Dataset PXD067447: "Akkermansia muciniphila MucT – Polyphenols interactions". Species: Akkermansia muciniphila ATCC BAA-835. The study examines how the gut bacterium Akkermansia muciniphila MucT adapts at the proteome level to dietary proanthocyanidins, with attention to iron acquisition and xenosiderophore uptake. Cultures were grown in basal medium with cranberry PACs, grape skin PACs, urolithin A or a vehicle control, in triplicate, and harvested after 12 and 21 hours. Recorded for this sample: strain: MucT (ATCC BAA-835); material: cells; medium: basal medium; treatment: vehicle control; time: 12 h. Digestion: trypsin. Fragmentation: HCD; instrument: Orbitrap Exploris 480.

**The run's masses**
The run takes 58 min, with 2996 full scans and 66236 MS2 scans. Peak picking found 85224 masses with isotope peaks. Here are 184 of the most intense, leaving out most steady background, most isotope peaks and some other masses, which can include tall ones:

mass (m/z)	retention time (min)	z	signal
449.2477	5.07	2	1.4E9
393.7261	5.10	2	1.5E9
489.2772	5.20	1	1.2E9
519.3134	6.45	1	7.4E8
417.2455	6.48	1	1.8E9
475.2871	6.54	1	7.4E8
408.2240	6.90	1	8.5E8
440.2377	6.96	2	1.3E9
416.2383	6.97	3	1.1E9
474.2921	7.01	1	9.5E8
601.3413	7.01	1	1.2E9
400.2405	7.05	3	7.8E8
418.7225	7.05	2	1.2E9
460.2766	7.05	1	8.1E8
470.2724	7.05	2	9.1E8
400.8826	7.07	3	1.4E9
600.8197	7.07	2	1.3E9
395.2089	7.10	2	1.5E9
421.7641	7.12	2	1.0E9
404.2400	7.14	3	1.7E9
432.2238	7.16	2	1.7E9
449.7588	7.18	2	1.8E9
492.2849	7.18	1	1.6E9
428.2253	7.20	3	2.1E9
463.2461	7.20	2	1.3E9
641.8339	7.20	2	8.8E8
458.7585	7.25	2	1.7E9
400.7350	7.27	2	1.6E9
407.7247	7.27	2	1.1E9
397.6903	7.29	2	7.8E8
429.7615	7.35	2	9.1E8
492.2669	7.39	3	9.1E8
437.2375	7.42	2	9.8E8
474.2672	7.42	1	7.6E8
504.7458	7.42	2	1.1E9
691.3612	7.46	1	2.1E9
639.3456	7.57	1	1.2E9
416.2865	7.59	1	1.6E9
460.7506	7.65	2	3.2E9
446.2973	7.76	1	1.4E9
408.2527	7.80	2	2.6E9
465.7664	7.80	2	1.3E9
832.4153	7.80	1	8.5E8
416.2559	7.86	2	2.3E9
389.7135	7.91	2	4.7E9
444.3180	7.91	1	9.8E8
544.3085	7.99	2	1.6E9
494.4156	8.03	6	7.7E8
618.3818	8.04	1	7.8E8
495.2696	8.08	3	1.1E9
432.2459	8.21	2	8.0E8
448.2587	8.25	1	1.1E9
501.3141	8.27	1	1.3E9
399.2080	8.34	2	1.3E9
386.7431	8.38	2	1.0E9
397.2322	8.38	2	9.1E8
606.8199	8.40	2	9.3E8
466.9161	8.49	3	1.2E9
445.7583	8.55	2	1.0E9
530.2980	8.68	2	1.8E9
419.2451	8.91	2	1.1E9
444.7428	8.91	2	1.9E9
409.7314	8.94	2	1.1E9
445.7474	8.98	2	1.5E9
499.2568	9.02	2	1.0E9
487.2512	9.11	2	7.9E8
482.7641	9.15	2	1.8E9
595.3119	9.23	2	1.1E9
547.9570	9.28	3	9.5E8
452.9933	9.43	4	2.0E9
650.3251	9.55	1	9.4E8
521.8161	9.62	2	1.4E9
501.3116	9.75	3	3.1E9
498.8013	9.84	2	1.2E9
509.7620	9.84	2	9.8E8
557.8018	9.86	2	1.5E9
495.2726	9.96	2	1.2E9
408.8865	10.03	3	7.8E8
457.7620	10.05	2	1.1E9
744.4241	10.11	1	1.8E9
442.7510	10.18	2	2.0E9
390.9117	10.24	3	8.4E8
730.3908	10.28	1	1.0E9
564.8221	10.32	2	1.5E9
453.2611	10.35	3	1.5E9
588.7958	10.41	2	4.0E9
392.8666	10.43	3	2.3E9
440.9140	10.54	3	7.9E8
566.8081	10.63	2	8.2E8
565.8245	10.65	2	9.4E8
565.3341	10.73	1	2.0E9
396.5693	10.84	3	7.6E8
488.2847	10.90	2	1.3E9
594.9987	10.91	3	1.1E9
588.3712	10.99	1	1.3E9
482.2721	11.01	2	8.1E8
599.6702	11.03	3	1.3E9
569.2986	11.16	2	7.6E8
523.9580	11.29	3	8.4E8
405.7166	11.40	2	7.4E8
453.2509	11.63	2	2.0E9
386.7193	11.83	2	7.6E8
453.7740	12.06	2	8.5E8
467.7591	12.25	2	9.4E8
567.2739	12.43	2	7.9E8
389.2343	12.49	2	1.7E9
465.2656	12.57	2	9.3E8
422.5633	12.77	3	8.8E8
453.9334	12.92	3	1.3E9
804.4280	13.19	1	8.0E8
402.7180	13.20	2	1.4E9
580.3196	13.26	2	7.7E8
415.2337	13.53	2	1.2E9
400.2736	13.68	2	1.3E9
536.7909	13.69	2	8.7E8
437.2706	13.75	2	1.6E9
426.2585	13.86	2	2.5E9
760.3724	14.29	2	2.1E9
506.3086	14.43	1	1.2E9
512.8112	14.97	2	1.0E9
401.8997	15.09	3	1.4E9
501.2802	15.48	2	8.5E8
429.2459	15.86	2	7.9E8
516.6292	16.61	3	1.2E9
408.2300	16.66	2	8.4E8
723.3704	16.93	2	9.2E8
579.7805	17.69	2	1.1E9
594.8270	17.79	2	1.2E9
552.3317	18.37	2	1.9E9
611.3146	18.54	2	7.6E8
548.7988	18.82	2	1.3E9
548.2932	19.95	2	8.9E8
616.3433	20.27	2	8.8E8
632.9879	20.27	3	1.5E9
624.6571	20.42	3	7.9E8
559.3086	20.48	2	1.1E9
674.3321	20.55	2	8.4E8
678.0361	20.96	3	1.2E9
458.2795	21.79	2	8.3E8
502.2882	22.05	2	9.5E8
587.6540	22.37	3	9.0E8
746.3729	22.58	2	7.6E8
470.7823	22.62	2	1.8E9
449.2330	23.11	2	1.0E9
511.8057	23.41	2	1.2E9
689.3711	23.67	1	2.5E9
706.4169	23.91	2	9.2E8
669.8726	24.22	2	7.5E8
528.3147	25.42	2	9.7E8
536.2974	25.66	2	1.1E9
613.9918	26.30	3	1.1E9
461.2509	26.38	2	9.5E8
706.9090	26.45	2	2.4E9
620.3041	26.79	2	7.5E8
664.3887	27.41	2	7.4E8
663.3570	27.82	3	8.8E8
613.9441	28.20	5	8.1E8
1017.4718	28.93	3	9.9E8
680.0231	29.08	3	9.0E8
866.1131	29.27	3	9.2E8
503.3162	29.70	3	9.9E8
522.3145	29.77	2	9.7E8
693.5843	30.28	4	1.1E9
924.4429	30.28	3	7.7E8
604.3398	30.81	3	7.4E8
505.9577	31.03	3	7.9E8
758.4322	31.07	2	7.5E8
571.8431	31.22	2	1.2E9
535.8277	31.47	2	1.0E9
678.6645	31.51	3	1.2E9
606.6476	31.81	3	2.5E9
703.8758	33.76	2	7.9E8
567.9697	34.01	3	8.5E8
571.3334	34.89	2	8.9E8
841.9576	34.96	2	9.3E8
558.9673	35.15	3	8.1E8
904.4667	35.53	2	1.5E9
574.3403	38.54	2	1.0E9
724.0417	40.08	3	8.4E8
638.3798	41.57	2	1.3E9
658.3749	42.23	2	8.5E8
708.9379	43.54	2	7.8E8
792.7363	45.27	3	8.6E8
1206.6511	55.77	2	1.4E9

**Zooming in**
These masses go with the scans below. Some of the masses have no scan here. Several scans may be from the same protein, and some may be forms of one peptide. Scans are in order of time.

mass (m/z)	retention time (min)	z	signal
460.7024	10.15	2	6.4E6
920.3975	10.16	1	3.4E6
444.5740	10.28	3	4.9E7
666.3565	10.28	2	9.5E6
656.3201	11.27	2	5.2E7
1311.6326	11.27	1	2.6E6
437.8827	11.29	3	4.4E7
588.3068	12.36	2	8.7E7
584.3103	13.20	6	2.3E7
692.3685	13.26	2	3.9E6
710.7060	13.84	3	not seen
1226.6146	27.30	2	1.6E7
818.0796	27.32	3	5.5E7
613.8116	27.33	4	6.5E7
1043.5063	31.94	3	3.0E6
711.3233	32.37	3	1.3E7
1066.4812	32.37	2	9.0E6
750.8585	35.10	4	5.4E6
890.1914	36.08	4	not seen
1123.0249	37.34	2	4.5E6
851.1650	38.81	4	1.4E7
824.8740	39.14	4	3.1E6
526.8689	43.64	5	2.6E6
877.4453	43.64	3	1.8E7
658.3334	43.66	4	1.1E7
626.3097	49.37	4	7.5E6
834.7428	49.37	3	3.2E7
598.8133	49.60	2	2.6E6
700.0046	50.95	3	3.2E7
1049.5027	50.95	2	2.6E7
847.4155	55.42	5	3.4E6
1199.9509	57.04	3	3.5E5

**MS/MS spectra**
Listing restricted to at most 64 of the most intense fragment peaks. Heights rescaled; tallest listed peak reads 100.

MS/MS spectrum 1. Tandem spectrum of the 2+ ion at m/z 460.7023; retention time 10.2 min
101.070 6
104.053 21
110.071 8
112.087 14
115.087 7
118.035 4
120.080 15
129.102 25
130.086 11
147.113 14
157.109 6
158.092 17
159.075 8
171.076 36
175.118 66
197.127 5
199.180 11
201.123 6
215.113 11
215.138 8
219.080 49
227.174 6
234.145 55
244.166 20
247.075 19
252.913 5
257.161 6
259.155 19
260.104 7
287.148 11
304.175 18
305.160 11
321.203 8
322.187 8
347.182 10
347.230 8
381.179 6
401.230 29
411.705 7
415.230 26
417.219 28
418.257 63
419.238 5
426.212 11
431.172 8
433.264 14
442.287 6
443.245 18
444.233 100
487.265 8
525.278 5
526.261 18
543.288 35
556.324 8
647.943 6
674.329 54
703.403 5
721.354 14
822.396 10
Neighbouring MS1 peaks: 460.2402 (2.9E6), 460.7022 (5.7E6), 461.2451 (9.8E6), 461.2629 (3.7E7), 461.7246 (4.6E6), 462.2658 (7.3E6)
Annotation: 147.113 (y1), 244.166 (y2), 415.230 (y4), 543.288 (y5), 674.329 (y6), 247.075 (b2), 129.102 (y1-H2O), 130.086 (y1-NH3), 526.261 (y5-NH3), 219.080 (a2), 431.172 (internal MQGN), 101.070 (Imm-Q), 104.053 (Imm-M)
Peptide: DMMQGNPK - 0.99

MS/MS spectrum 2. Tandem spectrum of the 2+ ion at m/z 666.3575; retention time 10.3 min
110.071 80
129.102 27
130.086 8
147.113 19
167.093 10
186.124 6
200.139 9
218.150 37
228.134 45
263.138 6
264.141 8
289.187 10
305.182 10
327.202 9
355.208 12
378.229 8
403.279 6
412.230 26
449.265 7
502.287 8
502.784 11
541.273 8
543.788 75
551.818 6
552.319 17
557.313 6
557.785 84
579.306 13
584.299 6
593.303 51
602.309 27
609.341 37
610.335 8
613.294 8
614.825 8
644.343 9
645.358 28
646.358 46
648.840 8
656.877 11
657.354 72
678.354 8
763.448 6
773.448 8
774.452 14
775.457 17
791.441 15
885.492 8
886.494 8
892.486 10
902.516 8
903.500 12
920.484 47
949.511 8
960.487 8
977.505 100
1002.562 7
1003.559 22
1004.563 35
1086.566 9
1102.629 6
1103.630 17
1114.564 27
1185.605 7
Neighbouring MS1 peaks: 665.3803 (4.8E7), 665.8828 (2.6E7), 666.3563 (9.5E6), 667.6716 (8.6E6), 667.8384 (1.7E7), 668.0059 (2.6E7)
Annotation: 147.113 (y1), 218.150 (y2), 355.208 (y3), 412.230 (y4), 541.273 (y5), 678.354 (b6), 791.441 (b7), 920.484 (b8), 977.505 (b9), 1114.564 (b10), 557.785 (b10++), 1185.605 (b11), 593.303 (b11++), 129.102 (y1-H2O), 130.086 (y1-NH3), 200.139 (y2-H2O), 579.306 (y11-H2O++), 960.487 (b9-NH3), 584.299 (b11-H2O++), 763.448 (a7), 892.486 (a8), 949.511 (a9), 1086.566 (a10), 657.354 (precursor-H2O++), 110.071 (Imm-H)
Peptide: RVTGYTLEGHAK - 0.99
Looks chimeric with: INVTQKPSGVSAK/2 at m/z 664.88, with 228.134 (b2), 305.182 (y3), 327.202 (b3), 645.358 (y7), 773.448 (y8), 1002.562 (y10)

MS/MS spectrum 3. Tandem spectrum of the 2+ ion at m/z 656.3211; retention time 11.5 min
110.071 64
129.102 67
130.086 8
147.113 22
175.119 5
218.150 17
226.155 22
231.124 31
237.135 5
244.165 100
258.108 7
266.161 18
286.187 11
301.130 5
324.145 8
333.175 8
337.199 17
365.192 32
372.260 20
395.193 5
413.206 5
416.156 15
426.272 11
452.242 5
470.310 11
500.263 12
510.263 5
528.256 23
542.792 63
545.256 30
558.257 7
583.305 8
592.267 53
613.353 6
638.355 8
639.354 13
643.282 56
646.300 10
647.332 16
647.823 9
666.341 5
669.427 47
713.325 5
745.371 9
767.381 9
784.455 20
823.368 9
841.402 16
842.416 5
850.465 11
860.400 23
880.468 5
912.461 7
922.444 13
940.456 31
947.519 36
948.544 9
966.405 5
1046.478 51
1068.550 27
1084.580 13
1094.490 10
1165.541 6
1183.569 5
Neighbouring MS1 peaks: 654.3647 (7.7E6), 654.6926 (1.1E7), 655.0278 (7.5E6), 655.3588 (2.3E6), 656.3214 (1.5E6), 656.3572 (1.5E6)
Annotation: 147.113 (y1), 218.150 (y2), 333.175 (y3), 545.256 (y5), 646.300 (y6), 745.371 (y7), 860.400 (y8), 1046.478 (y9), 592.267 (y10++), 266.161 (b2), 452.242 (b3), 666.341 (b5), 767.381 (b6), 1094.490 (b9), 129.102 (y1-H2O), 130.086 (y1-NH3), 413.206 (internal DVTP), 110.071 (Imm-H)
Peptide: KHWDVTPDDAK - 0.99

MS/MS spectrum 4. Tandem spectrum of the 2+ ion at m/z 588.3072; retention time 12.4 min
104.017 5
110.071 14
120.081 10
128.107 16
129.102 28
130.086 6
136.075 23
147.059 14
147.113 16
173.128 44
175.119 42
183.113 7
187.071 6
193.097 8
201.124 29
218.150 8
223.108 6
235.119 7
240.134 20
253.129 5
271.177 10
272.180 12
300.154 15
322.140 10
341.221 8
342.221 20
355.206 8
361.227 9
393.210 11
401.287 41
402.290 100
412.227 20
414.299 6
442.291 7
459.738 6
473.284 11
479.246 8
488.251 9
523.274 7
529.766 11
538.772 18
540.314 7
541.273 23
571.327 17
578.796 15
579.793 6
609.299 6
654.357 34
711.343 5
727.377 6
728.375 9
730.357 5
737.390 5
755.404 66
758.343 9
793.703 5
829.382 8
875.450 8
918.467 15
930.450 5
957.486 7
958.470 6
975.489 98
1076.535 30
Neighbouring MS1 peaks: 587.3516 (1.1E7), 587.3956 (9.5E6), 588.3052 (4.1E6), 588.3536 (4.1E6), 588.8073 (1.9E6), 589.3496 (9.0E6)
Relative to scan 2, the neutral mass is about 156.10 Da lighter. Shared peaks include that scan's y1, y2, y3, y4 and y5. Moved by the same mass: scan 2's b10 to 958.470 (b9 here).
Annotation: 147.113 (y1), 218.150 (y2), 355.206 (y3), 412.227 (y4), 541.273 (y5), 654.357 (y6), 755.404 (y7), 918.467 (y8), 459.738 (y8++), 975.489 (y9), 488.251 (y9++), 1076.535 (y10), 538.772 (y10++), 201.124 (b2), 958.470 (b9), 129.102 (y1-H2O), 130.086 (y1-NH3), 737.390 (y7-H2O), 957.486 (y9-H2O), 479.246 (y9-H2O++), 529.766 (y10-H2O++), 183.113 (b2-H2O), 240.134 (b3-H2O), 173.128 (a2), 579.793 (precursor-NH3++), 187.071 (internal EG), 300.154 (internal LEG), 322.140 (internal TGY), 110.071 (Imm-H), 136.075 (Imm-Y)
Peptide: VTGYTLEGHAK - 0.99

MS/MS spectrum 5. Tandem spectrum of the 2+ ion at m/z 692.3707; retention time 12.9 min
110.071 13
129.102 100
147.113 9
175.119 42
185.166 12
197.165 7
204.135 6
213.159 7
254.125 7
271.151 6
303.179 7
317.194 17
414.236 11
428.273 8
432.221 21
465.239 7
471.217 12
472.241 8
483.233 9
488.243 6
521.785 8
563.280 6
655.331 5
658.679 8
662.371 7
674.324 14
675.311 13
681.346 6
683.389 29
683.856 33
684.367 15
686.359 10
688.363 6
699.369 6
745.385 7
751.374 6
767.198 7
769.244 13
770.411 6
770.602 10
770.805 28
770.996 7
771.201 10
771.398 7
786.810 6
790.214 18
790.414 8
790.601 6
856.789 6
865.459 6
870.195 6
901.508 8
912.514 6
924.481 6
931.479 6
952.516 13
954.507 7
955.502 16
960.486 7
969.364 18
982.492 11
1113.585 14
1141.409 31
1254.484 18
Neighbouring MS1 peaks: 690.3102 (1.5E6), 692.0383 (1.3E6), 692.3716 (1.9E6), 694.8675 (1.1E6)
Annotation: 175.119 (y1), 303.179 (y3), 432.221 (y4), 901.508 (y8), 1113.585 (y10), 271.151 (b2), 483.233 (b4), 952.516 (b8), 770.411 (y7-H2O), 771.398 (y7-NH3), 254.125 (b2-NH3), 683.856 (precursor-NH3++)
Peptide: NRPDLKLDEAGR - 0.90

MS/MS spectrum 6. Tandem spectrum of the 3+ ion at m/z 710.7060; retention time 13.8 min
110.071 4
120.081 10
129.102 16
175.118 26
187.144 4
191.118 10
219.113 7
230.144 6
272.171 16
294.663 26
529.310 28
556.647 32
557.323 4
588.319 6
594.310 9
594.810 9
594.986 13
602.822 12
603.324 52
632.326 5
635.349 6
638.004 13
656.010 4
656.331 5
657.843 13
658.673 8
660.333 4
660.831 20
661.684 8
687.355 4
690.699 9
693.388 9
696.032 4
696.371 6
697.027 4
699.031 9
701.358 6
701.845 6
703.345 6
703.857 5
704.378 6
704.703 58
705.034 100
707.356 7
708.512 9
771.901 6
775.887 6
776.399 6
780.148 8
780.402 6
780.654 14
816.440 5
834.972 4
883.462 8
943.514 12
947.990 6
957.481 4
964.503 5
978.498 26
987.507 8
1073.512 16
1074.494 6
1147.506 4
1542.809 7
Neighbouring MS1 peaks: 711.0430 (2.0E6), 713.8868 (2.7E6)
Annotation: 175.118 (y1), 230.144 (y4++), 588.319 (y5), 294.663 (y5++), 703.345 (y6), 816.440 (y7), 529.310 (y9++), 635.349 (y11++), 638.004 (y16+++), 661.684 (y17+++), 219.113 (b2), 1073.512 (b9), 657.843 (b11++), 1542.809 (b13), 771.901 (b13++), 978.498 (b17++), 883.462 (y15-NH3++), 947.990 (y16-NH3++), 191.118 (a2), 704.703 (precursor-H2O+++), 705.034 (precursor-NH3+++), 120.081 (Imm-F)
Peptide: FAEDKNRPDLKLDEAGRR - 0.90

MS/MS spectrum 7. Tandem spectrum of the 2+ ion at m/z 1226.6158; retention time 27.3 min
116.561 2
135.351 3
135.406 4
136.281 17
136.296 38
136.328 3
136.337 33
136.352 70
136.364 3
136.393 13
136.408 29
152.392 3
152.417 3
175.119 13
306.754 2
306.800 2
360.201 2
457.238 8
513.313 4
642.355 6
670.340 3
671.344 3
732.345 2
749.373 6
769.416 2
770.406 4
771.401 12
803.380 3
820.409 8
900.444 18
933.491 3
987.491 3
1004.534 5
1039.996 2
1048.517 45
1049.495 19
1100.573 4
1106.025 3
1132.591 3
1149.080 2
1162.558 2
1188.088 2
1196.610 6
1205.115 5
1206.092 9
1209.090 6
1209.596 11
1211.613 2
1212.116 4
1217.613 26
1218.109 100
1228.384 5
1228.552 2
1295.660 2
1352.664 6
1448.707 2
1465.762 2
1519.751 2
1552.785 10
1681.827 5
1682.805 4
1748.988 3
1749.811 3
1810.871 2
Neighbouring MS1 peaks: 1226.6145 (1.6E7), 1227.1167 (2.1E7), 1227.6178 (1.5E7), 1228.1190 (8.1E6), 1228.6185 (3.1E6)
Annotation: 175.119 (y1), 360.201 (y3), 749.373 (y7), 820.409 (y8), 933.491 (y9), 1004.534 (y10), 1132.591 (y11), 1295.660 (y12), 1352.664 (y13), 1465.762 (y14), 1552.785 (y15), 1681.827 (y16), 1810.871 (y17), 1048.517 (y19++), 1106.025 (y20++), 1162.558 (y21++), 513.313 (b4), 642.355 (b5), 771.401 (b6), 900.444 (b7), 987.491 (b8), 1100.573 (b9), 1448.707 (b12), 1519.751 (b13), 732.345 (y7-NH3), 803.380 (y8-NH3), 1039.996 (y19-NH3++), 1217.613 (precursor-H2O++), 1218.109 (precursor-NH3++)
Peptide: KIDREEESLGYQAIAGGFQGQR - 0.99

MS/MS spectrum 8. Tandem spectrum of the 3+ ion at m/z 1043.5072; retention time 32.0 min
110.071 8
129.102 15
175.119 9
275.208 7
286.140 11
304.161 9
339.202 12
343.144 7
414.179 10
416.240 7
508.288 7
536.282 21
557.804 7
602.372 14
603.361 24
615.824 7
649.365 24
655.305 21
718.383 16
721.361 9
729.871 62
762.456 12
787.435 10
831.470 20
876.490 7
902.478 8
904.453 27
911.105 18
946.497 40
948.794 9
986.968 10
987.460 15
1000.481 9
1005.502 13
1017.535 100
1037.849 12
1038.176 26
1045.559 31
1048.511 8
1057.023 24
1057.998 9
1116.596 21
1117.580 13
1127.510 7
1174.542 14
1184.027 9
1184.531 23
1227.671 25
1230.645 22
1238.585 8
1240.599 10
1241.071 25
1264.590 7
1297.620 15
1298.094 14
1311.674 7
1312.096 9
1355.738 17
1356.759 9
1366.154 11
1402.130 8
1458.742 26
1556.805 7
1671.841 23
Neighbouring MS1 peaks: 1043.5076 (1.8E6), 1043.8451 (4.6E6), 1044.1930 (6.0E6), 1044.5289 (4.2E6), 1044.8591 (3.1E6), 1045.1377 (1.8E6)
Annotation: 275.208 (y2), 602.372 (y5), 787.435 (y7), 902.478 (y8), 1184.027 (y24++), 286.140 (b3), 536.282 (b5), 649.365 (b6), 762.456 (b7), 876.490 (b8), 129.102 (y1-H2O), 946.497 (b9-NH3), 508.288 (a5), 1037.849 (precursor-NH3+++), 110.071 (Imm-H), 1038.176 (precursor-NH3+++ M+1), 1184.531 (y24++ M+1)
Peptide: DGIIHLINSGSAALDGCM[Oxidation]ACT[Dehydrated]GKDGQPVMKK - 0.15; or DGIIHLINSGS[Dehydrated]AALDGCM[Oxidation]ACTGKDGQPVMKK - 0.10; or DGIIHLINS[Dehydrated]GSAALDGCM[Oxidation]ACTGKDGQPVMKK - 0.05; or DGIIHLINSGSAALD[Dehydrated]GCM[Oxidation]ACTGKDGQPVMKK - 0.05; or other - 0.65

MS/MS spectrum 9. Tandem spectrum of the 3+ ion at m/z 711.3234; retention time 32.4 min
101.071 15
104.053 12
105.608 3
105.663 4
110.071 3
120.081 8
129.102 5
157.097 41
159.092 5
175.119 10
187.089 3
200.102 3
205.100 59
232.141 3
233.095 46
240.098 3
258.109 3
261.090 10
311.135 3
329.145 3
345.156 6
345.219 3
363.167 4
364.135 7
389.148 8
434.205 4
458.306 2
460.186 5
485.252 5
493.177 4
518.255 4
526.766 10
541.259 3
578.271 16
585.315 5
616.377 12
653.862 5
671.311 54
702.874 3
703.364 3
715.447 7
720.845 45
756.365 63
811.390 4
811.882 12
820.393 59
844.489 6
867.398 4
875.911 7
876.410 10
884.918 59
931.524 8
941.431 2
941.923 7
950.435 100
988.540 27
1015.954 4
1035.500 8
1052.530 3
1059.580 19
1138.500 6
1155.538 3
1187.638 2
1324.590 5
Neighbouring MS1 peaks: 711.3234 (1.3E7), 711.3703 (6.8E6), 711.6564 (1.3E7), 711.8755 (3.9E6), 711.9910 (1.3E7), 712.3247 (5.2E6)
Annotation: 175.119 (y1), 485.252 (y3), 1052.530 (y8), 526.766 (y8++), 1155.538 (y9), 578.271 (y9++), 671.311 (y10++), 720.845 (y11++), 756.365 (y12++), 820.393 (y13++), 884.918 (y14++), 950.435 (y15++), 1015.954 (y16++), 233.095 (b2), 364.135 (b3), 493.177 (b4), 434.205 (y6-NH3++), 1035.500 (y8-NH3), 518.255 (y8-NH3++), 1138.500 (y9-NH3), 1324.590 (y10-NH3), 811.390 (y13-H2O++), 811.882 (y13-NH3++), 875.911 (y14-H2O++), 876.410 (y14-NH3++), 941.431 (y15-H2O++), 941.923 (y15-NH3++), 205.100 (a2), 200.102 (internal QA), 240.098 (internal EQ-H2O), 258.109 (internal EQ), 261.090 (internal ME), 311.135 (internal EQA-H2O), 329.145 (internal EQA), 389.148 (internal MEQ), 460.186 (internal MEQA), 101.071 (Imm-Q), 104.053 (Imm-M), 120.081 (Imm-F), 159.092 (Imm-W)
Peptide: TMMEQAVWCPANREYFR - 0.99
Looks chimeric with: FSQAGSEVSALLGR/2 at m/z 711.37, with 232.141 (y2), 363.167 (b3), 458.306 (y4), 616.377 (y6), 715.447 (y7), 844.489 (y8), 931.524 (y9), 988.540 (y10), 1059.580 (y11), 1187.638 (y12)

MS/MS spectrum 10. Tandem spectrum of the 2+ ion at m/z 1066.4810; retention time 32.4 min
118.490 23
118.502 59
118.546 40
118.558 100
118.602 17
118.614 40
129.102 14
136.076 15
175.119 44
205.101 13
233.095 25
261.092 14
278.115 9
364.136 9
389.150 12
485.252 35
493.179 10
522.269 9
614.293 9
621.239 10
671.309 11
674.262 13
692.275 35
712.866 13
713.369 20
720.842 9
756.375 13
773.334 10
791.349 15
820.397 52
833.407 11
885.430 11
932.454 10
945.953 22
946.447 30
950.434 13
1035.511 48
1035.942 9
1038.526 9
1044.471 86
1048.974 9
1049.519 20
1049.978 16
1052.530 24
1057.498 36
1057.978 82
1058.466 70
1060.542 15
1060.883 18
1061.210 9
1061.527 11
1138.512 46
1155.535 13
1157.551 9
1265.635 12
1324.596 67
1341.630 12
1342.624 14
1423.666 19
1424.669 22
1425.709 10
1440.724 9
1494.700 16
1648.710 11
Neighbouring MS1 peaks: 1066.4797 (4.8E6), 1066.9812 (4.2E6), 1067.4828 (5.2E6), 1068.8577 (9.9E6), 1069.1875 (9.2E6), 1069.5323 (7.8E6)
The same neutral mass as scan 9, in a different charge state and at about the same time. The peaks in common include that scan's y3, y8, y9, y10++, y11++, y12++, y13++ and y15++.
Annotation: 175.119 (y1), 485.252 (y3), 614.293 (y4), 1052.530 (y8), 1155.535 (y9), 1341.630 (y10), 671.309 (y10++), 720.842 (y11++), 756.375 (y12++), 820.397 (y13++), 950.434 (y15++), 233.095 (b2), 364.136 (b3), 493.179 (b4), 621.239 (b5), 692.275 (b6), 791.349 (b7), 1035.511 (y8-NH3), 1138.512 (y9-NH3), 1324.596 (y10-NH3), 1423.666 (y11-NH3), 1494.700 (y12-NH3), 674.262 (b6-H2O), 773.334 (b7-H2O), 205.101 (a2), 1057.978 (precursor-NH3++), 261.092 (internal ME), 389.150 (internal MEQ), 136.076 (Imm-Y), 1342.624 (y10 M+1), 1424.669 (y11-NH3 M+1)
Peptide: TMMEQAVWCPANREYFR - 0.99

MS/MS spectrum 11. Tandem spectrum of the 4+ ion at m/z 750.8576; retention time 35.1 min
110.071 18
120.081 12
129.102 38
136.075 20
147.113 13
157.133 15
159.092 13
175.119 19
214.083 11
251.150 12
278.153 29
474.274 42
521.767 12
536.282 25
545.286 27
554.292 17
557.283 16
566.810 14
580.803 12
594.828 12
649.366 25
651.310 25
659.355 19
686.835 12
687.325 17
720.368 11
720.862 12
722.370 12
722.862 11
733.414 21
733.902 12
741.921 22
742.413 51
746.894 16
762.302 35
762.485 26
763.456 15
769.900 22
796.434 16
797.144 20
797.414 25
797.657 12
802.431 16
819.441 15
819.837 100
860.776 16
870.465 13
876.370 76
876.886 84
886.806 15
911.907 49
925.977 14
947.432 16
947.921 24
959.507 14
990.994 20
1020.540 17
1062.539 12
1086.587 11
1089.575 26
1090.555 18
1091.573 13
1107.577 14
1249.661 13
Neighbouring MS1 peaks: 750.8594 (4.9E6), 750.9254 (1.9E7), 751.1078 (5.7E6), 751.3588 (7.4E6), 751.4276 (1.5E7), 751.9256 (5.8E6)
Annotation: 147.113 (y1), 278.153 (y2), 474.274 (y4), 659.355 (y6), 959.507 (y9), 521.767 (y10++), 819.837 (y16++), 876.370 (y17++), 911.907 (y18++), 947.432 (y19++), 536.282 (b5), 649.366 (b6), 1020.540 (b10), 1107.577 (b11), 554.292 (b11++), 1249.661 (b13), 129.102 (y1-H2O), 1089.575 (b11-H2O), 1090.555 (b11-NH3), 545.286 (b11-H2O++), 580.803 (b12-H2O++), 251.150 (internal IH), 110.071 (Imm-H)
Peptide: DGIIHLINSGSAALDGCM[Oxidation]ACT[Dehydrated]GKDGQPVMK - 0.30; or other - 0.70

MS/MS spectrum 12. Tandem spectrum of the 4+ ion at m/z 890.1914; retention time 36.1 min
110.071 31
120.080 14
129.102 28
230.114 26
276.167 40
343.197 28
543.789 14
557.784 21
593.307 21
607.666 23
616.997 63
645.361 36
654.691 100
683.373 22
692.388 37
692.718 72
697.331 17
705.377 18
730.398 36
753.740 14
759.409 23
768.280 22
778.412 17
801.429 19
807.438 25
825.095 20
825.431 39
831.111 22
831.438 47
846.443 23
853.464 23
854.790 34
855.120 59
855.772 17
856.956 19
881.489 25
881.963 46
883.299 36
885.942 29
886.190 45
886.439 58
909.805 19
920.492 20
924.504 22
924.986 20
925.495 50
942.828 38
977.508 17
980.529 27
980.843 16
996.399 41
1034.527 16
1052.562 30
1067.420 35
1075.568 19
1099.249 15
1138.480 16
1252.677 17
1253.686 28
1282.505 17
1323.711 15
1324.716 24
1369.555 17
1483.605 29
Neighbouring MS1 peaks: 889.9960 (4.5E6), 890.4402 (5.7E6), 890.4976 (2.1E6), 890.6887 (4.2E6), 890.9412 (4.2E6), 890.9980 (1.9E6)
Annotation: 768.280 (y8), 883.299 (y9), 996.399 (y10), 1067.420 (y11), 1138.480 (y12), 1282.505 (y14), 1369.555 (y15), 1483.605 (y16), 920.492 (b8), 977.508 (b9), 557.784 (b10++), 593.307 (b11++), 924.986 (b17++), 616.997 (b17+++), 654.691 (b18+++), 692.388 (b19+++), 730.398 (b20+++), 759.409 (b21+++), 778.412 (b22+++), 807.438 (b23+++), 831.111 (b24+++), 854.790 (b25+++), 129.102 (y1-H2O), 120.080 (b2-NH3++), 885.942 (precursor-NH3++++), 230.114 (internal SAA), 343.197 (internal SAAL), 110.071 (Imm-H), 692.718 (b19+++ M+1), 855.120 (b25+++ M+1), 886.190 (precursor-NH3++++ M+1), 886.439 (precursor-NH3++++ M+2)
Peptide: RVTGYTLEGHAKDGIIHLINSGSAALDGCM[Oxidation]ACT[Dehydrated]GK - 0.35; or other - 0.65

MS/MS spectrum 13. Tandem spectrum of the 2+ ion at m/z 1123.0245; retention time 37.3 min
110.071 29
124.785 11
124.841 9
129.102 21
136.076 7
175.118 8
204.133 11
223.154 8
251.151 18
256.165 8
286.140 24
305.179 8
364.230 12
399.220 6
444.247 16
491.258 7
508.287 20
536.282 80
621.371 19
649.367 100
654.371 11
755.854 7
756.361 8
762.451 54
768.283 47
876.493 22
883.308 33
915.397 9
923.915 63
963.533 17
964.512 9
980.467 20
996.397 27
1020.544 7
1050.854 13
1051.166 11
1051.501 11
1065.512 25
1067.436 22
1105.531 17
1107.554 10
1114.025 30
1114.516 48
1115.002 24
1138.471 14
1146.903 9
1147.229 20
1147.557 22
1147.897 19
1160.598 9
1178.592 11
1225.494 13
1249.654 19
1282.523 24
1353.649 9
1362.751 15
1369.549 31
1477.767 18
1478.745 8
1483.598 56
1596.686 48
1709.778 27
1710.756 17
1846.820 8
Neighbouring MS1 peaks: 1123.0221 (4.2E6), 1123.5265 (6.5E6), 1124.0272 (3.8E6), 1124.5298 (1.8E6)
Annotation: 204.133 (y2), 768.283 (y8), 883.308 (y9), 996.397 (y10), 1067.436 (y11), 1138.471 (y12), 1225.494 (y13), 1282.523 (y14), 1369.549 (y15), 1483.598 (y16), 1596.686 (y17), 1709.778 (y18), 1846.820 (y19), 923.915 (y19++), 980.467 (y20++), 1065.512 (y22++), 286.140 (b3), 399.220 (b4), 536.282 (b5), 649.367 (b6), 762.451 (b7), 876.493 (b8), 963.533 (b9), 1020.544 (b10), 1249.654 (b13), 1362.751 (b14), 1477.767 (b15), 129.102 (y1-H2O), 915.397 (y19-NH3++), 1160.598 (b12-H2O), 508.287 (a5), 621.371 (a6), 1114.025 (precursor-H2O++), 1114.516 (precursor-NH3++), 223.154 (internal IH-CO), 251.151 (internal IH), 256.165 (internal AAL), 110.071 (Imm-H)
Peptide: DGIIHLINSGSAALDGCM[Oxidation]ACT[Dehydrated]GK - 0.50; or other - 0.50

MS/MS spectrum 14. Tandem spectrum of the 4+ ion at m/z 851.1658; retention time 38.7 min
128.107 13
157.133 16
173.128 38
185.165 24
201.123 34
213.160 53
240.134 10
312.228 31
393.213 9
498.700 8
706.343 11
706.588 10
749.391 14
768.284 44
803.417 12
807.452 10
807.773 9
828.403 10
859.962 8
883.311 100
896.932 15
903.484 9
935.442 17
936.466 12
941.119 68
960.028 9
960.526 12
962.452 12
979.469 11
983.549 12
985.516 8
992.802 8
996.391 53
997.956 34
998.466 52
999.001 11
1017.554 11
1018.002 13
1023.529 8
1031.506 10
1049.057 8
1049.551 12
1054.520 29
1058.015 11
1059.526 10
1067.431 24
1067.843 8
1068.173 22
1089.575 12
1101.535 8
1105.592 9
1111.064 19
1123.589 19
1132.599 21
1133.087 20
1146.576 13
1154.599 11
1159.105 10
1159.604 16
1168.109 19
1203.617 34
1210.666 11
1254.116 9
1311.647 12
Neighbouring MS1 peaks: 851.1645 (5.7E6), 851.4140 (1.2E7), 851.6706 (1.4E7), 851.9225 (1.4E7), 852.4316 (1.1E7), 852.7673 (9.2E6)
Annotation: 768.284 (y8), 883.311 (y9), 996.391 (y10), 498.700 (y10++), 1067.431 (y11), 1067.843 (y32+++), 1101.535 (y33+++), 201.123 (b2), 903.484 (b17++), 960.028 (b18++), 1132.599 (b22++), 1168.109 (b23++), 1203.617 (b24++), 240.134 (b3-H2O), 1311.647 (b13-H2O), 1123.589 (b22-H2O++), 1159.105 (b23-H2O++), 1159.604 (b23-NH3++), 173.128 (a2), 960.526 (b18++ M+1), 1068.173 (y32+++ M+1)
Peptide: VTGYTLEGHAKDGIIHLINSGSAALDGCM[Oxidation]ACT[Dehydrated]GK - 0.35; or other - 0.65

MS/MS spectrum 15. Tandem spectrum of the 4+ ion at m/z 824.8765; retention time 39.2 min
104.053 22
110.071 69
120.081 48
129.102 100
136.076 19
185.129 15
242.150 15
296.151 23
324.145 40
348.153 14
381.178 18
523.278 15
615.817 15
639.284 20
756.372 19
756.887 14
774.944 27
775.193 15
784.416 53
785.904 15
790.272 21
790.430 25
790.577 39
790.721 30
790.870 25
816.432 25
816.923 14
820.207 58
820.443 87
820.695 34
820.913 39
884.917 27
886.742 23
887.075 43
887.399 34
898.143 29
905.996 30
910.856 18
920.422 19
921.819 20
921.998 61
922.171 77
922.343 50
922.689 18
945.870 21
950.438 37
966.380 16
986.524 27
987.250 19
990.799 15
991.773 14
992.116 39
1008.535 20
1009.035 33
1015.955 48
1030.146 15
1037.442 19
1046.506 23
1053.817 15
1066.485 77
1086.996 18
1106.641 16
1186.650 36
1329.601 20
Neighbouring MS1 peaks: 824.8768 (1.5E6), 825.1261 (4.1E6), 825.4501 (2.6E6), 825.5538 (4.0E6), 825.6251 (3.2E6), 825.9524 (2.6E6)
Against scan 9, this peptide measures about 1164.53 Da heavier. Shared peaks include that scan's y12++, y14++, y15++ and y16++.
Annotation: 756.372 (y12++), 884.917 (y14++), 950.438 (y15++), 1015.955 (y16++), 1066.485 (y17++), 1329.601 (y22++), 886.742 (y22+++), 920.422 (y23+++), 991.773 (y25+++), 1053.817 (y26+++), 324.145 (b2), 639.284 (b5), 966.380 (b8), 1037.442 (b9), 296.151 (a2), 104.053 (Imm-M), 110.071 (Imm-H), 120.081 (Imm-F), 136.076 (Imm-Y), 887.075 (y22+++ M+1), 992.116 (y25+++ M+1)
Peptide: HWDVTPDDAKTMMEQAVWCPANREYFR - 0.90

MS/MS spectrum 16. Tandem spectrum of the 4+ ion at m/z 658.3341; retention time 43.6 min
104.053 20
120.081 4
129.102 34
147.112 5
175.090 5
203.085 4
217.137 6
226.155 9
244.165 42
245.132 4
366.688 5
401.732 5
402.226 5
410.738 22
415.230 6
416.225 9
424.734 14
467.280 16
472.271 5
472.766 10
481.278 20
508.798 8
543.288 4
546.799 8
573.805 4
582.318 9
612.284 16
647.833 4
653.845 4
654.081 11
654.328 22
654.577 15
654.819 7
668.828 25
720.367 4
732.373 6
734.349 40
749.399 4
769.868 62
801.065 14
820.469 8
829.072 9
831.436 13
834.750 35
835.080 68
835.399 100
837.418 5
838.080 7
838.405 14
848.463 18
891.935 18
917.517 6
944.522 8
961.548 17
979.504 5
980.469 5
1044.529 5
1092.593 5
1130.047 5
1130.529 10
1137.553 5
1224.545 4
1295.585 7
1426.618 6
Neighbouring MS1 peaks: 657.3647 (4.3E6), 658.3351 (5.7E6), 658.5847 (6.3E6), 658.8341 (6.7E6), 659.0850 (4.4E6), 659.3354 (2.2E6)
Relative to scan 1, this peptide measures about 1709.92 Da heavier. Recurring here: scan 1's y1, y2, y4 and y5.
Annotation: 147.112 (y1), 244.165 (y2), 415.230 (y4), 543.288 (y5), 612.284 (y10++), 668.828 (y11++), 734.349 (y12++), 769.868 (y13++), 835.399 (y14++), 891.935 (y15++), 801.065 (y20+++), 834.750 (y21+++), 749.399 (b6), 848.463 (b7), 424.734 (b7++), 961.548 (b8), 481.278 (b8++), 1092.593 (b9), 546.799 (b9++), 582.318 (b10++), 647.833 (b11++), 1044.529 (b17++), 129.102 (y1-H2O), 226.155 (y2-H2O), 732.373 (b6-NH3), 366.688 (b6-NH3++), 831.436 (b7-NH3), 416.225 (b7-NH3++), 944.522 (b8-NH3), 472.271 (b8-H2O++), 472.766 (b8-NH3++), 573.805 (b10-NH3++), 820.469 (a7), 654.081 (precursor-NH3++++), 175.090 (internal MA-CO), 203.085 (internal MA), 217.137 (internal LM-CO), 245.132 (internal LM), 104.053 (Imm-M), 120.081 (Imm-F), 654.328 (precursor-NH3++++ M+1), 654.577 (precursor-NH3++++ M+2), 835.080 (y21+++ M+1)
Peptide: KTFRESVLMAMIFRDMMQGNPK - 0.99

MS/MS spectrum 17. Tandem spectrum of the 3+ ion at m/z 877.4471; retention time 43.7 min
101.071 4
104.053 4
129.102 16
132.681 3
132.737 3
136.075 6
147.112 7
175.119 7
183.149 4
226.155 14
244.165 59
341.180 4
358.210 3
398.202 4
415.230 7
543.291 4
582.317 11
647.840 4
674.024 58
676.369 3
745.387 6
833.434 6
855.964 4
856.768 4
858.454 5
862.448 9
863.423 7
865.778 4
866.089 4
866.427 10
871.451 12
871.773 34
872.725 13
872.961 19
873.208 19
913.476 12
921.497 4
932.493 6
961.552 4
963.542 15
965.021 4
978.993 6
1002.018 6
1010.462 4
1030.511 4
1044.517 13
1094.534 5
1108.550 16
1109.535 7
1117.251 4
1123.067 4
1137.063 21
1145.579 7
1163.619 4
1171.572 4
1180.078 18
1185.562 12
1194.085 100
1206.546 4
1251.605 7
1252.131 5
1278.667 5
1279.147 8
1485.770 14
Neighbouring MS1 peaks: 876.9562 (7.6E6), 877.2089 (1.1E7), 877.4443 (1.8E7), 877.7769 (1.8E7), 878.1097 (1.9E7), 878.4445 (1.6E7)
The same neutral mass as scan 16, in a different charge state and at about the same time. Shared peaks include that scan's b8, b10++, b11++, b17++, y1, y2, y4 and y5.
Annotation: 147.112 (y1), 244.165 (y2), 358.210 (y3), 415.230 (y4), 543.291 (y5), 1251.605 (y21++), 961.552 (b8), 1163.619 (b10), 582.317 (b10++), 647.840 (b11++), 855.964 (b14++), 913.476 (b15++), 978.993 (b16++), 1044.517 (b17++), 1108.550 (b18++), 1137.063 (b19++), 1194.085 (b20++), 129.102 (y1-H2O), 226.155 (y2-H2O), 341.180 (y3-NH3), 398.202 (y4-NH3), 1206.546 (y10-NH3), 1185.562 (b20-NH3++), 871.451 (precursor-H2O+++), 871.773 (precursor-NH3+++), 101.071 (Imm-Q), 104.053 (Imm-M)
Peptide: KTFRESVLMAMIFRDMMQGNPK - 0.90

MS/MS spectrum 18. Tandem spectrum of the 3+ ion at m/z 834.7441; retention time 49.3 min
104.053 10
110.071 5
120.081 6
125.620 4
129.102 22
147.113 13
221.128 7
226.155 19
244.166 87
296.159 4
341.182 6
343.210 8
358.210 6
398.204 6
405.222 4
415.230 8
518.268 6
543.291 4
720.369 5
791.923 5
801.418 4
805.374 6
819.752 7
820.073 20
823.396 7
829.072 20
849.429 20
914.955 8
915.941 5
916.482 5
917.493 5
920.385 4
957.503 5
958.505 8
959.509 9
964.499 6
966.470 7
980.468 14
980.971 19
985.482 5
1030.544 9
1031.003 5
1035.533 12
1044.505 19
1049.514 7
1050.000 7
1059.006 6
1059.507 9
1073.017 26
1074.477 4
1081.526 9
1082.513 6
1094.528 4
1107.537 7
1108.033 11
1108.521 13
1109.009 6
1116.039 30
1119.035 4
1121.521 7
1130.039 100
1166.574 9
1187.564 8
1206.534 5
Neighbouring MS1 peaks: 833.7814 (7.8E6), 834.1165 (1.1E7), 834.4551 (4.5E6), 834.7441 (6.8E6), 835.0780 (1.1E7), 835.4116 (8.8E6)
Compared with scan 16, this peptide measures about 128.10 Da lighter. Shared peaks include that scan's y1, y2, y4 and y5. Shifted by that mass, divided by the ion's charge: scan 16's b7 to 720.369 (b6 here), b9 to 964.499 (b8 here), b10++ to 518.268 (b9++ here), b17++ to 980.468 (b16++ here).
Annotation: 147.113 (y1), 244.166 (y2), 358.210 (y3), 415.230 (y4), 543.291 (y5), 805.374 (y7), 920.385 (y8), 1049.514 (y18++), 405.222 (b3), 720.369 (b6), 964.499 (b8), 1035.533 (b9), 518.268 (b9++), 1166.574 (b10), 791.923 (b13++), 849.429 (b14++), 914.955 (b15++), 980.468 (b16++), 1044.505 (b17++), 1073.017 (b18++), 1130.039 (b19++), 129.102 (y1-H2O), 226.155 (y2-H2O), 341.182 (y3-NH3), 398.204 (y4-NH3), 1206.534 (y10-NH3), 1119.035 (y19-NH3++), 1121.521 (b19-NH3++), 221.128 (a2), 829.072 (precursor-NH3+++), 104.053 (Imm-M), 120.081 (Imm-F), 980.971 (b16++ M+1)
Peptide: TFRESVLMAMIFRDMMQGNPK - 0.99

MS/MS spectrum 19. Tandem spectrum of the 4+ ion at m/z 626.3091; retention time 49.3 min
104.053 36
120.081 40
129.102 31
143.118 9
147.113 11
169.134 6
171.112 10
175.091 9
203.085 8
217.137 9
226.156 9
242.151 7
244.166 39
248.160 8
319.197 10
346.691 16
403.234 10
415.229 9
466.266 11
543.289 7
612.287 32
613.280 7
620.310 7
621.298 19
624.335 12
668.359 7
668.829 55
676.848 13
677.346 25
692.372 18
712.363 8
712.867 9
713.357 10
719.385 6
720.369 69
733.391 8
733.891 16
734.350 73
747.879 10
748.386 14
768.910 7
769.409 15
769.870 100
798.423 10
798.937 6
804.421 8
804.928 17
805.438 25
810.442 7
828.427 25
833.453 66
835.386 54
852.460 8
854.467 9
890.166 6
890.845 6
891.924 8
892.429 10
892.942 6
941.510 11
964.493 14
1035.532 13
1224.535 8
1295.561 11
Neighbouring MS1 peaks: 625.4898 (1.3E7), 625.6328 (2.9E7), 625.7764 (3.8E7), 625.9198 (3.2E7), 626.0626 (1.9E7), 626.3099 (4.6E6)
The same neutral mass as scan 18, in a different charge state and at about the same time. The peaks in common include scan 18's b6, b8, b9, y1, y2, y4 and y5.
Annotation: 147.113 (y1), 244.166 (y2), 415.229 (y4), 543.289 (y5), 612.287 (y10++), 668.829 (y11++), 734.350 (y12++), 769.870 (y13++), 835.386 (y14++), 891.924 (y15++), 621.298 (b5), 720.369 (b6), 833.453 (b7), 964.493 (b8), 1035.532 (b9), 129.102 (y1-H2O), 226.156 (y2-H2O), 692.372 (a6), 175.091 (internal MA-CO), 203.085 (internal MA), 104.053 (Imm-M), 120.081 (Imm-F), 892.429 (y15++ M+1)
Peptide: TFRESVLMAMIFRDMMQGNPK - 0.99

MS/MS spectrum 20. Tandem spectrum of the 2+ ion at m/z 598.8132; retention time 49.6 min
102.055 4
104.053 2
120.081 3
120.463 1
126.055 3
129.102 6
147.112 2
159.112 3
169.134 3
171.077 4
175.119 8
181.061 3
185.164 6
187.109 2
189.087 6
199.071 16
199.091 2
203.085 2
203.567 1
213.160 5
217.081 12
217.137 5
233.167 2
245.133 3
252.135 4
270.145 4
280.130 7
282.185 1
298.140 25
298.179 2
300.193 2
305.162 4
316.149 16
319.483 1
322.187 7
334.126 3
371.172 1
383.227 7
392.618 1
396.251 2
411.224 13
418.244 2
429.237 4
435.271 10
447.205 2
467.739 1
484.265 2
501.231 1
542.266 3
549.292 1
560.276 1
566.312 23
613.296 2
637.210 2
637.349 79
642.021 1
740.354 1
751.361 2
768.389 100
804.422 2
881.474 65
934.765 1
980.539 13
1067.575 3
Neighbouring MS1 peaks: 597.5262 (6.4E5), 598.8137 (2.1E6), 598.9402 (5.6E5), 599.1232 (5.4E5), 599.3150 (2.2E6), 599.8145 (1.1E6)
Annotation: 175.119 (y1), 322.187 (y2), 435.271 (y3), 566.312 (y4), 637.349 (y5), 768.389 (y6), 881.474 (y7), 980.539 (y8), 1067.575 (y9), 217.081 (b2), 316.149 (b3), 429.237 (b4), 560.276 (b5), 305.162 (y2-NH3), 418.244 (y3-NH3), 751.361 (y6-NH3), 199.071 (b2-H2O), 298.140 (b3-H2O), 411.224 (b4-H2O), 542.266 (b5-H2O), 613.296 (b6-H2O), 102.055 (a1), 189.087 (a2), 159.112 (internal SV-CO), 185.164 (internal VL-CO), 187.109 (internal SV), 203.085 (internal MA), 213.160 (internal VL), 217.137 (internal LM-CO), 245.133 (internal LM), 300.193 (internal SVL), 334.126 (internal MAM), 104.053 (Imm-M), 120.081 (Imm-F)
Peptide: ESVLMAMIFR - 0.99

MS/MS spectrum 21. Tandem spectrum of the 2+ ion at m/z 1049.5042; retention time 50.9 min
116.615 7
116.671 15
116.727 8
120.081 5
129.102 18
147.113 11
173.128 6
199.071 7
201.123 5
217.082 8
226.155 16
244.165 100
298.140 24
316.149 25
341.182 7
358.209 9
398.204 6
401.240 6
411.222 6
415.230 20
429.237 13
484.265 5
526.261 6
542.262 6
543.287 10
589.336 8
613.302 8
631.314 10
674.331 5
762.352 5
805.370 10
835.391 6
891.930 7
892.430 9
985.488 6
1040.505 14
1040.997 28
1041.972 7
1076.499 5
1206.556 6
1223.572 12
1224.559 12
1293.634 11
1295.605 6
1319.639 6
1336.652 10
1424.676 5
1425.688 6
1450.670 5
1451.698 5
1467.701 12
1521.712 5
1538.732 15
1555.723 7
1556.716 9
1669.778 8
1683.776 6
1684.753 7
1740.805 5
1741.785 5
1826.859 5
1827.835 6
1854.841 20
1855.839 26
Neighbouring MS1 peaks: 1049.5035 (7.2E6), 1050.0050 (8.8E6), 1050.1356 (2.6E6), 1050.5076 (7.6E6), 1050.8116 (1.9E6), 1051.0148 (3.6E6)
Relative to scan 19, the neutral mass is about 404.21 Da lighter. Recurring here: that scan's y1, y2, y4, y5, y14++ and y15++. Moved by the same mass: that scan's b5 to 217.082 (b2 here), b6 to 316.149 (b3 here), b7 to 429.237 (b4 here), b9 to 631.314 (b6 here).
Annotation: 147.113 (y1), 244.165 (y2), 358.209 (y3), 415.230 (y4), 543.287 (y5), 674.331 (y6), 805.370 (y7), 1076.499 (y9), 1223.572 (y10), 1336.652 (y11), 1467.701 (y12), 1538.732 (y13), 1669.778 (y14), 835.391 (y14++), 891.930 (y15++), 217.082 (b2), 316.149 (b3), 429.237 (b4), 631.314 (b6), 762.352 (b7), 1293.634 (b11), 1424.676 (b12), 1555.723 (b13), 1683.776 (b14), 1740.805 (b15), 1854.841 (b16), 129.102 (y1-H2O), 226.155 (y2-H2O), 341.182 (y3-NH3), 398.204 (y4-NH3), 526.261 (y5-NH3), 1319.639 (y11-NH3), 1450.670 (y12-NH3), 1521.712 (y13-NH3), 199.071 (b2-H2O), 298.140 (b3-H2O), 411.222 (b4-H2O), 542.262 (b5-H2O), 613.302 (b6-H2O), 401.240 (a4), 1040.505 (precursor-H2O++), 1040.997 (precursor-NH3++), 120.081 (Imm-F), 892.430 (y15++ M+1), 1425.688 (b12 M+1), 1556.716 (b13 M+1), 1855.839 (b16 M+1)
Peptide: ESVLMAMIFRDMMQGNPK - 0.99

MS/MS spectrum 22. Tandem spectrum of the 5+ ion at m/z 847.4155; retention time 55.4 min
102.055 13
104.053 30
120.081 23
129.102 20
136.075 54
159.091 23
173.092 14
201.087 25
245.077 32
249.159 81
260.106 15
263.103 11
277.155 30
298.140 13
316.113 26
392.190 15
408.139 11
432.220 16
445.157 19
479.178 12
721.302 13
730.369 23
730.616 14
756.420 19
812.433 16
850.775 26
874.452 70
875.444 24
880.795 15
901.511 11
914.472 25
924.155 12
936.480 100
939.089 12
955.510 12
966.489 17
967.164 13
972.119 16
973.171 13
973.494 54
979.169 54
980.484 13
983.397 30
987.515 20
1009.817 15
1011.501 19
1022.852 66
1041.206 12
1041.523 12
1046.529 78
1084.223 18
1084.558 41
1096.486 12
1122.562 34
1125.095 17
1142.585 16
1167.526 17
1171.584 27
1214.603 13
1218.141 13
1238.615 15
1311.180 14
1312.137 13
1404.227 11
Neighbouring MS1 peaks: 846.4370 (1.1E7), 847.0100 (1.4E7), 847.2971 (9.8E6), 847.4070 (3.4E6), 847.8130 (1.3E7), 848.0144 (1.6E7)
Annotation: 432.220 (y4), 901.511 (y8), 756.420 (y13++), 987.515 (y17++), 1125.095 (y19++), 1218.141 (y21++), 812.433 (y21+++), 850.775 (y22+++), 1311.180 (y23++), 874.452 (y23+++), 1404.227 (y24++), 936.480 (y24+++), 979.169 (y25+++), 1022.852 (y26+++), 1046.529 (y27+++), 1084.223 (y28+++), 1122.562 (y29+++), 1171.584 (y30+++), 1214.603 (y31+++), 277.155 (b2), 721.302 (b6), 983.397 (b8), 1096.486 (b9), 1167.526 (b10), 249.159 (a2), 173.092 (internal EA-CO), 201.087 (internal EA), 245.077 (internal DE), 260.106 (internal MQ), 263.103 (internal FD), 316.113 (internal DEA), 445.157 (internal DEAE), 479.178 (internal YDEA), 102.055 (Imm-E), 104.053 (Imm-M), 120.081 (Imm-F), 136.075 (Imm-Y), 159.091 (Imm-W), 1084.558 (y28+++ M+1)
Peptide: IYDEAEFDLAMQWADSVFKFAEDKNRPDLKLDEAGR - 0.90

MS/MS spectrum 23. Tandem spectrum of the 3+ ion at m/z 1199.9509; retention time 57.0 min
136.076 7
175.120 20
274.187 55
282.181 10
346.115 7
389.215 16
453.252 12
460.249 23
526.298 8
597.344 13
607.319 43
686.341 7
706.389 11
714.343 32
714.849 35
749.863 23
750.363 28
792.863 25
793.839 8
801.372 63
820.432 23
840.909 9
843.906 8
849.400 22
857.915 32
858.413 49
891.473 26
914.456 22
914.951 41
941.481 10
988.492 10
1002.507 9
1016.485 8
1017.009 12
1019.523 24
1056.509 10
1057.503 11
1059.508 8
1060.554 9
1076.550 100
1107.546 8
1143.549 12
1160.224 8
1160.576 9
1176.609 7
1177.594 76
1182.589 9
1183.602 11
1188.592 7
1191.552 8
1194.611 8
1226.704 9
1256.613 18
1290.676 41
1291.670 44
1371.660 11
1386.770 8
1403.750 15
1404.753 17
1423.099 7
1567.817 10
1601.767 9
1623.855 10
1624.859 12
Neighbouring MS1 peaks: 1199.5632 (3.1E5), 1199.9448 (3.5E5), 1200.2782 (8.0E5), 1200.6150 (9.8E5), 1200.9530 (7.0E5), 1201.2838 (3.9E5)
Annotation: 175.120 (y1), 274.187 (y2), 389.215 (y3), 460.249 (y4), 607.319 (y5), 706.389 (y6), 820.432 (y7), 891.473 (y8), 1019.523 (y9), 1076.550 (y10), 1177.594 (y11), 1290.676 (y12), 1403.750 (y13), 1623.855 (y15), 282.181 (b3), 526.298 (b5), 597.344 (b6), 941.481 (b9), 1056.509 (b10), 1143.549 (b11), 1256.613 (b12), 1002.507 (y9-NH3), 1059.508 (y10-NH3), 1160.576 (y11-NH3), 1601.767 (y30-NH3++), 136.076 (Imm-Y), 1057.503 (b10 M+1), 1291.670 (y12 M+1), 1404.753 (y13 M+1), 1624.859 (y15 M+1)
Peptide: APLPFATENDSLNGACLLFGYLLTGQANVFADVR - 0.90

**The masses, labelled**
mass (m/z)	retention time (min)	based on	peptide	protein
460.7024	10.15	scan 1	DMMQGNPK	fucI
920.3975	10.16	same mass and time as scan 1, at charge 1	DMMQGNPK	fucI
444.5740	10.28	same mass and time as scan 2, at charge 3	RVTGYTLEGHAK	fucI
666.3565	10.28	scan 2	RVTGYTLEGHAK	fucI
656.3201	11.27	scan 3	KHWDVTPDDAK	fucI
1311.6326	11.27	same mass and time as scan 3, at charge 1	KHWDVTPDDAK	fucI
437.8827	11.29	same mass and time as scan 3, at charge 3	KHWDVTPDDAK	fucI
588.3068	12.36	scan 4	VTGYTLEGHAK	fucI
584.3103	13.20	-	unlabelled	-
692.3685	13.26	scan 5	NRPDLKLDEAGR	fucI
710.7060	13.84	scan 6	FAEDKNRPDLKLDEAGRR	fucI
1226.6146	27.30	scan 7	KIDREEESLGYQAIAGGFQGQR	fucI
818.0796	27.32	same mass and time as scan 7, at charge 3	KIDREEESLGYQAIAGGFQGQR	fucI
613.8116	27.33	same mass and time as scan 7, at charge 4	KIDREEESLGYQAIAGGFQGQR	fucI
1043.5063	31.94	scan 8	DGIIHLINSGSAALDGCM[Oxidation]ACT[Dehydrated]GKDGQPVMKK (only a guess)	fucI, if the peptide is right
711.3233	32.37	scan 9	TMMEQAVWCPANREYFR	fucI
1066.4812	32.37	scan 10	TMMEQAVWCPANREYFR	fucI
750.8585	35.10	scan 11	DGIIHLINSGSAALDGCM[Oxidation]ACT[Dehydrated]GKDGQPVMK (only a guess)	fucI, if the peptide is right
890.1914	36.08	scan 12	RVTGYTLEGHAKDGIIHLINSGSAALDGCM[Oxidation]ACT[Dehydrated]GK (only a guess)	fucI, if the peptide is right
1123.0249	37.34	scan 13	DGIIHLINSGSAALDGCM[Oxidation]ACT[Dehydrated]GK (uncertain)	fucI, if the peptide is right
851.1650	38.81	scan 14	VTGYTLEGHAKDGIIHLINSGSAALDGCM[Oxidation]ACT[Dehydrated]GK (only a guess)	fucI, if the peptide is right
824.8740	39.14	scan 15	HWDVTPDDAKTMMEQAVWCPANREYFR	fucI
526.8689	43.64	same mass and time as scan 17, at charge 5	KTFRESVLMAMIFRDMMQGNPK	fucI
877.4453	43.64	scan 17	KTFRESVLMAMIFRDMMQGNPK	fucI
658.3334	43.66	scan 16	KTFRESVLMAMIFRDMMQGNPK	fucI
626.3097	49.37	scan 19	TFRESVLMAMIFRDMMQGNPK	fucI
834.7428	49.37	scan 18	TFRESVLMAMIFRDMMQGNPK	fucI
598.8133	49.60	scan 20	ESVLMAMIFR	fucI
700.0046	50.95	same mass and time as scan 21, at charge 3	ESVLMAMIFRDMMQGNPK	fucI
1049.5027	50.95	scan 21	ESVLMAMIFRDMMQGNPK	fucI
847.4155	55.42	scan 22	IYDEAEFDLAMQWADSVFKFAEDKNRPDLKLDEAGR	fucI
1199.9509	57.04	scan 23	APLPFATENDSLNGACLLFGYLLTGQANVFADVR	fucI

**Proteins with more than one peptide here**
- Scans 1, 2, 3, 4, 5, 6, 7, 9, 10, 15, 16, 17, 18, 19, 20, 21, 22 and 23: 15 peptides of L-fucose isomerase (fucI, B2UN39). These scans cover residues 220-278, 281-302, 329-362, 372-383 and 414-441 of its 592 residues. Scans 8, 11, 12, 13 and 14 may belong here too.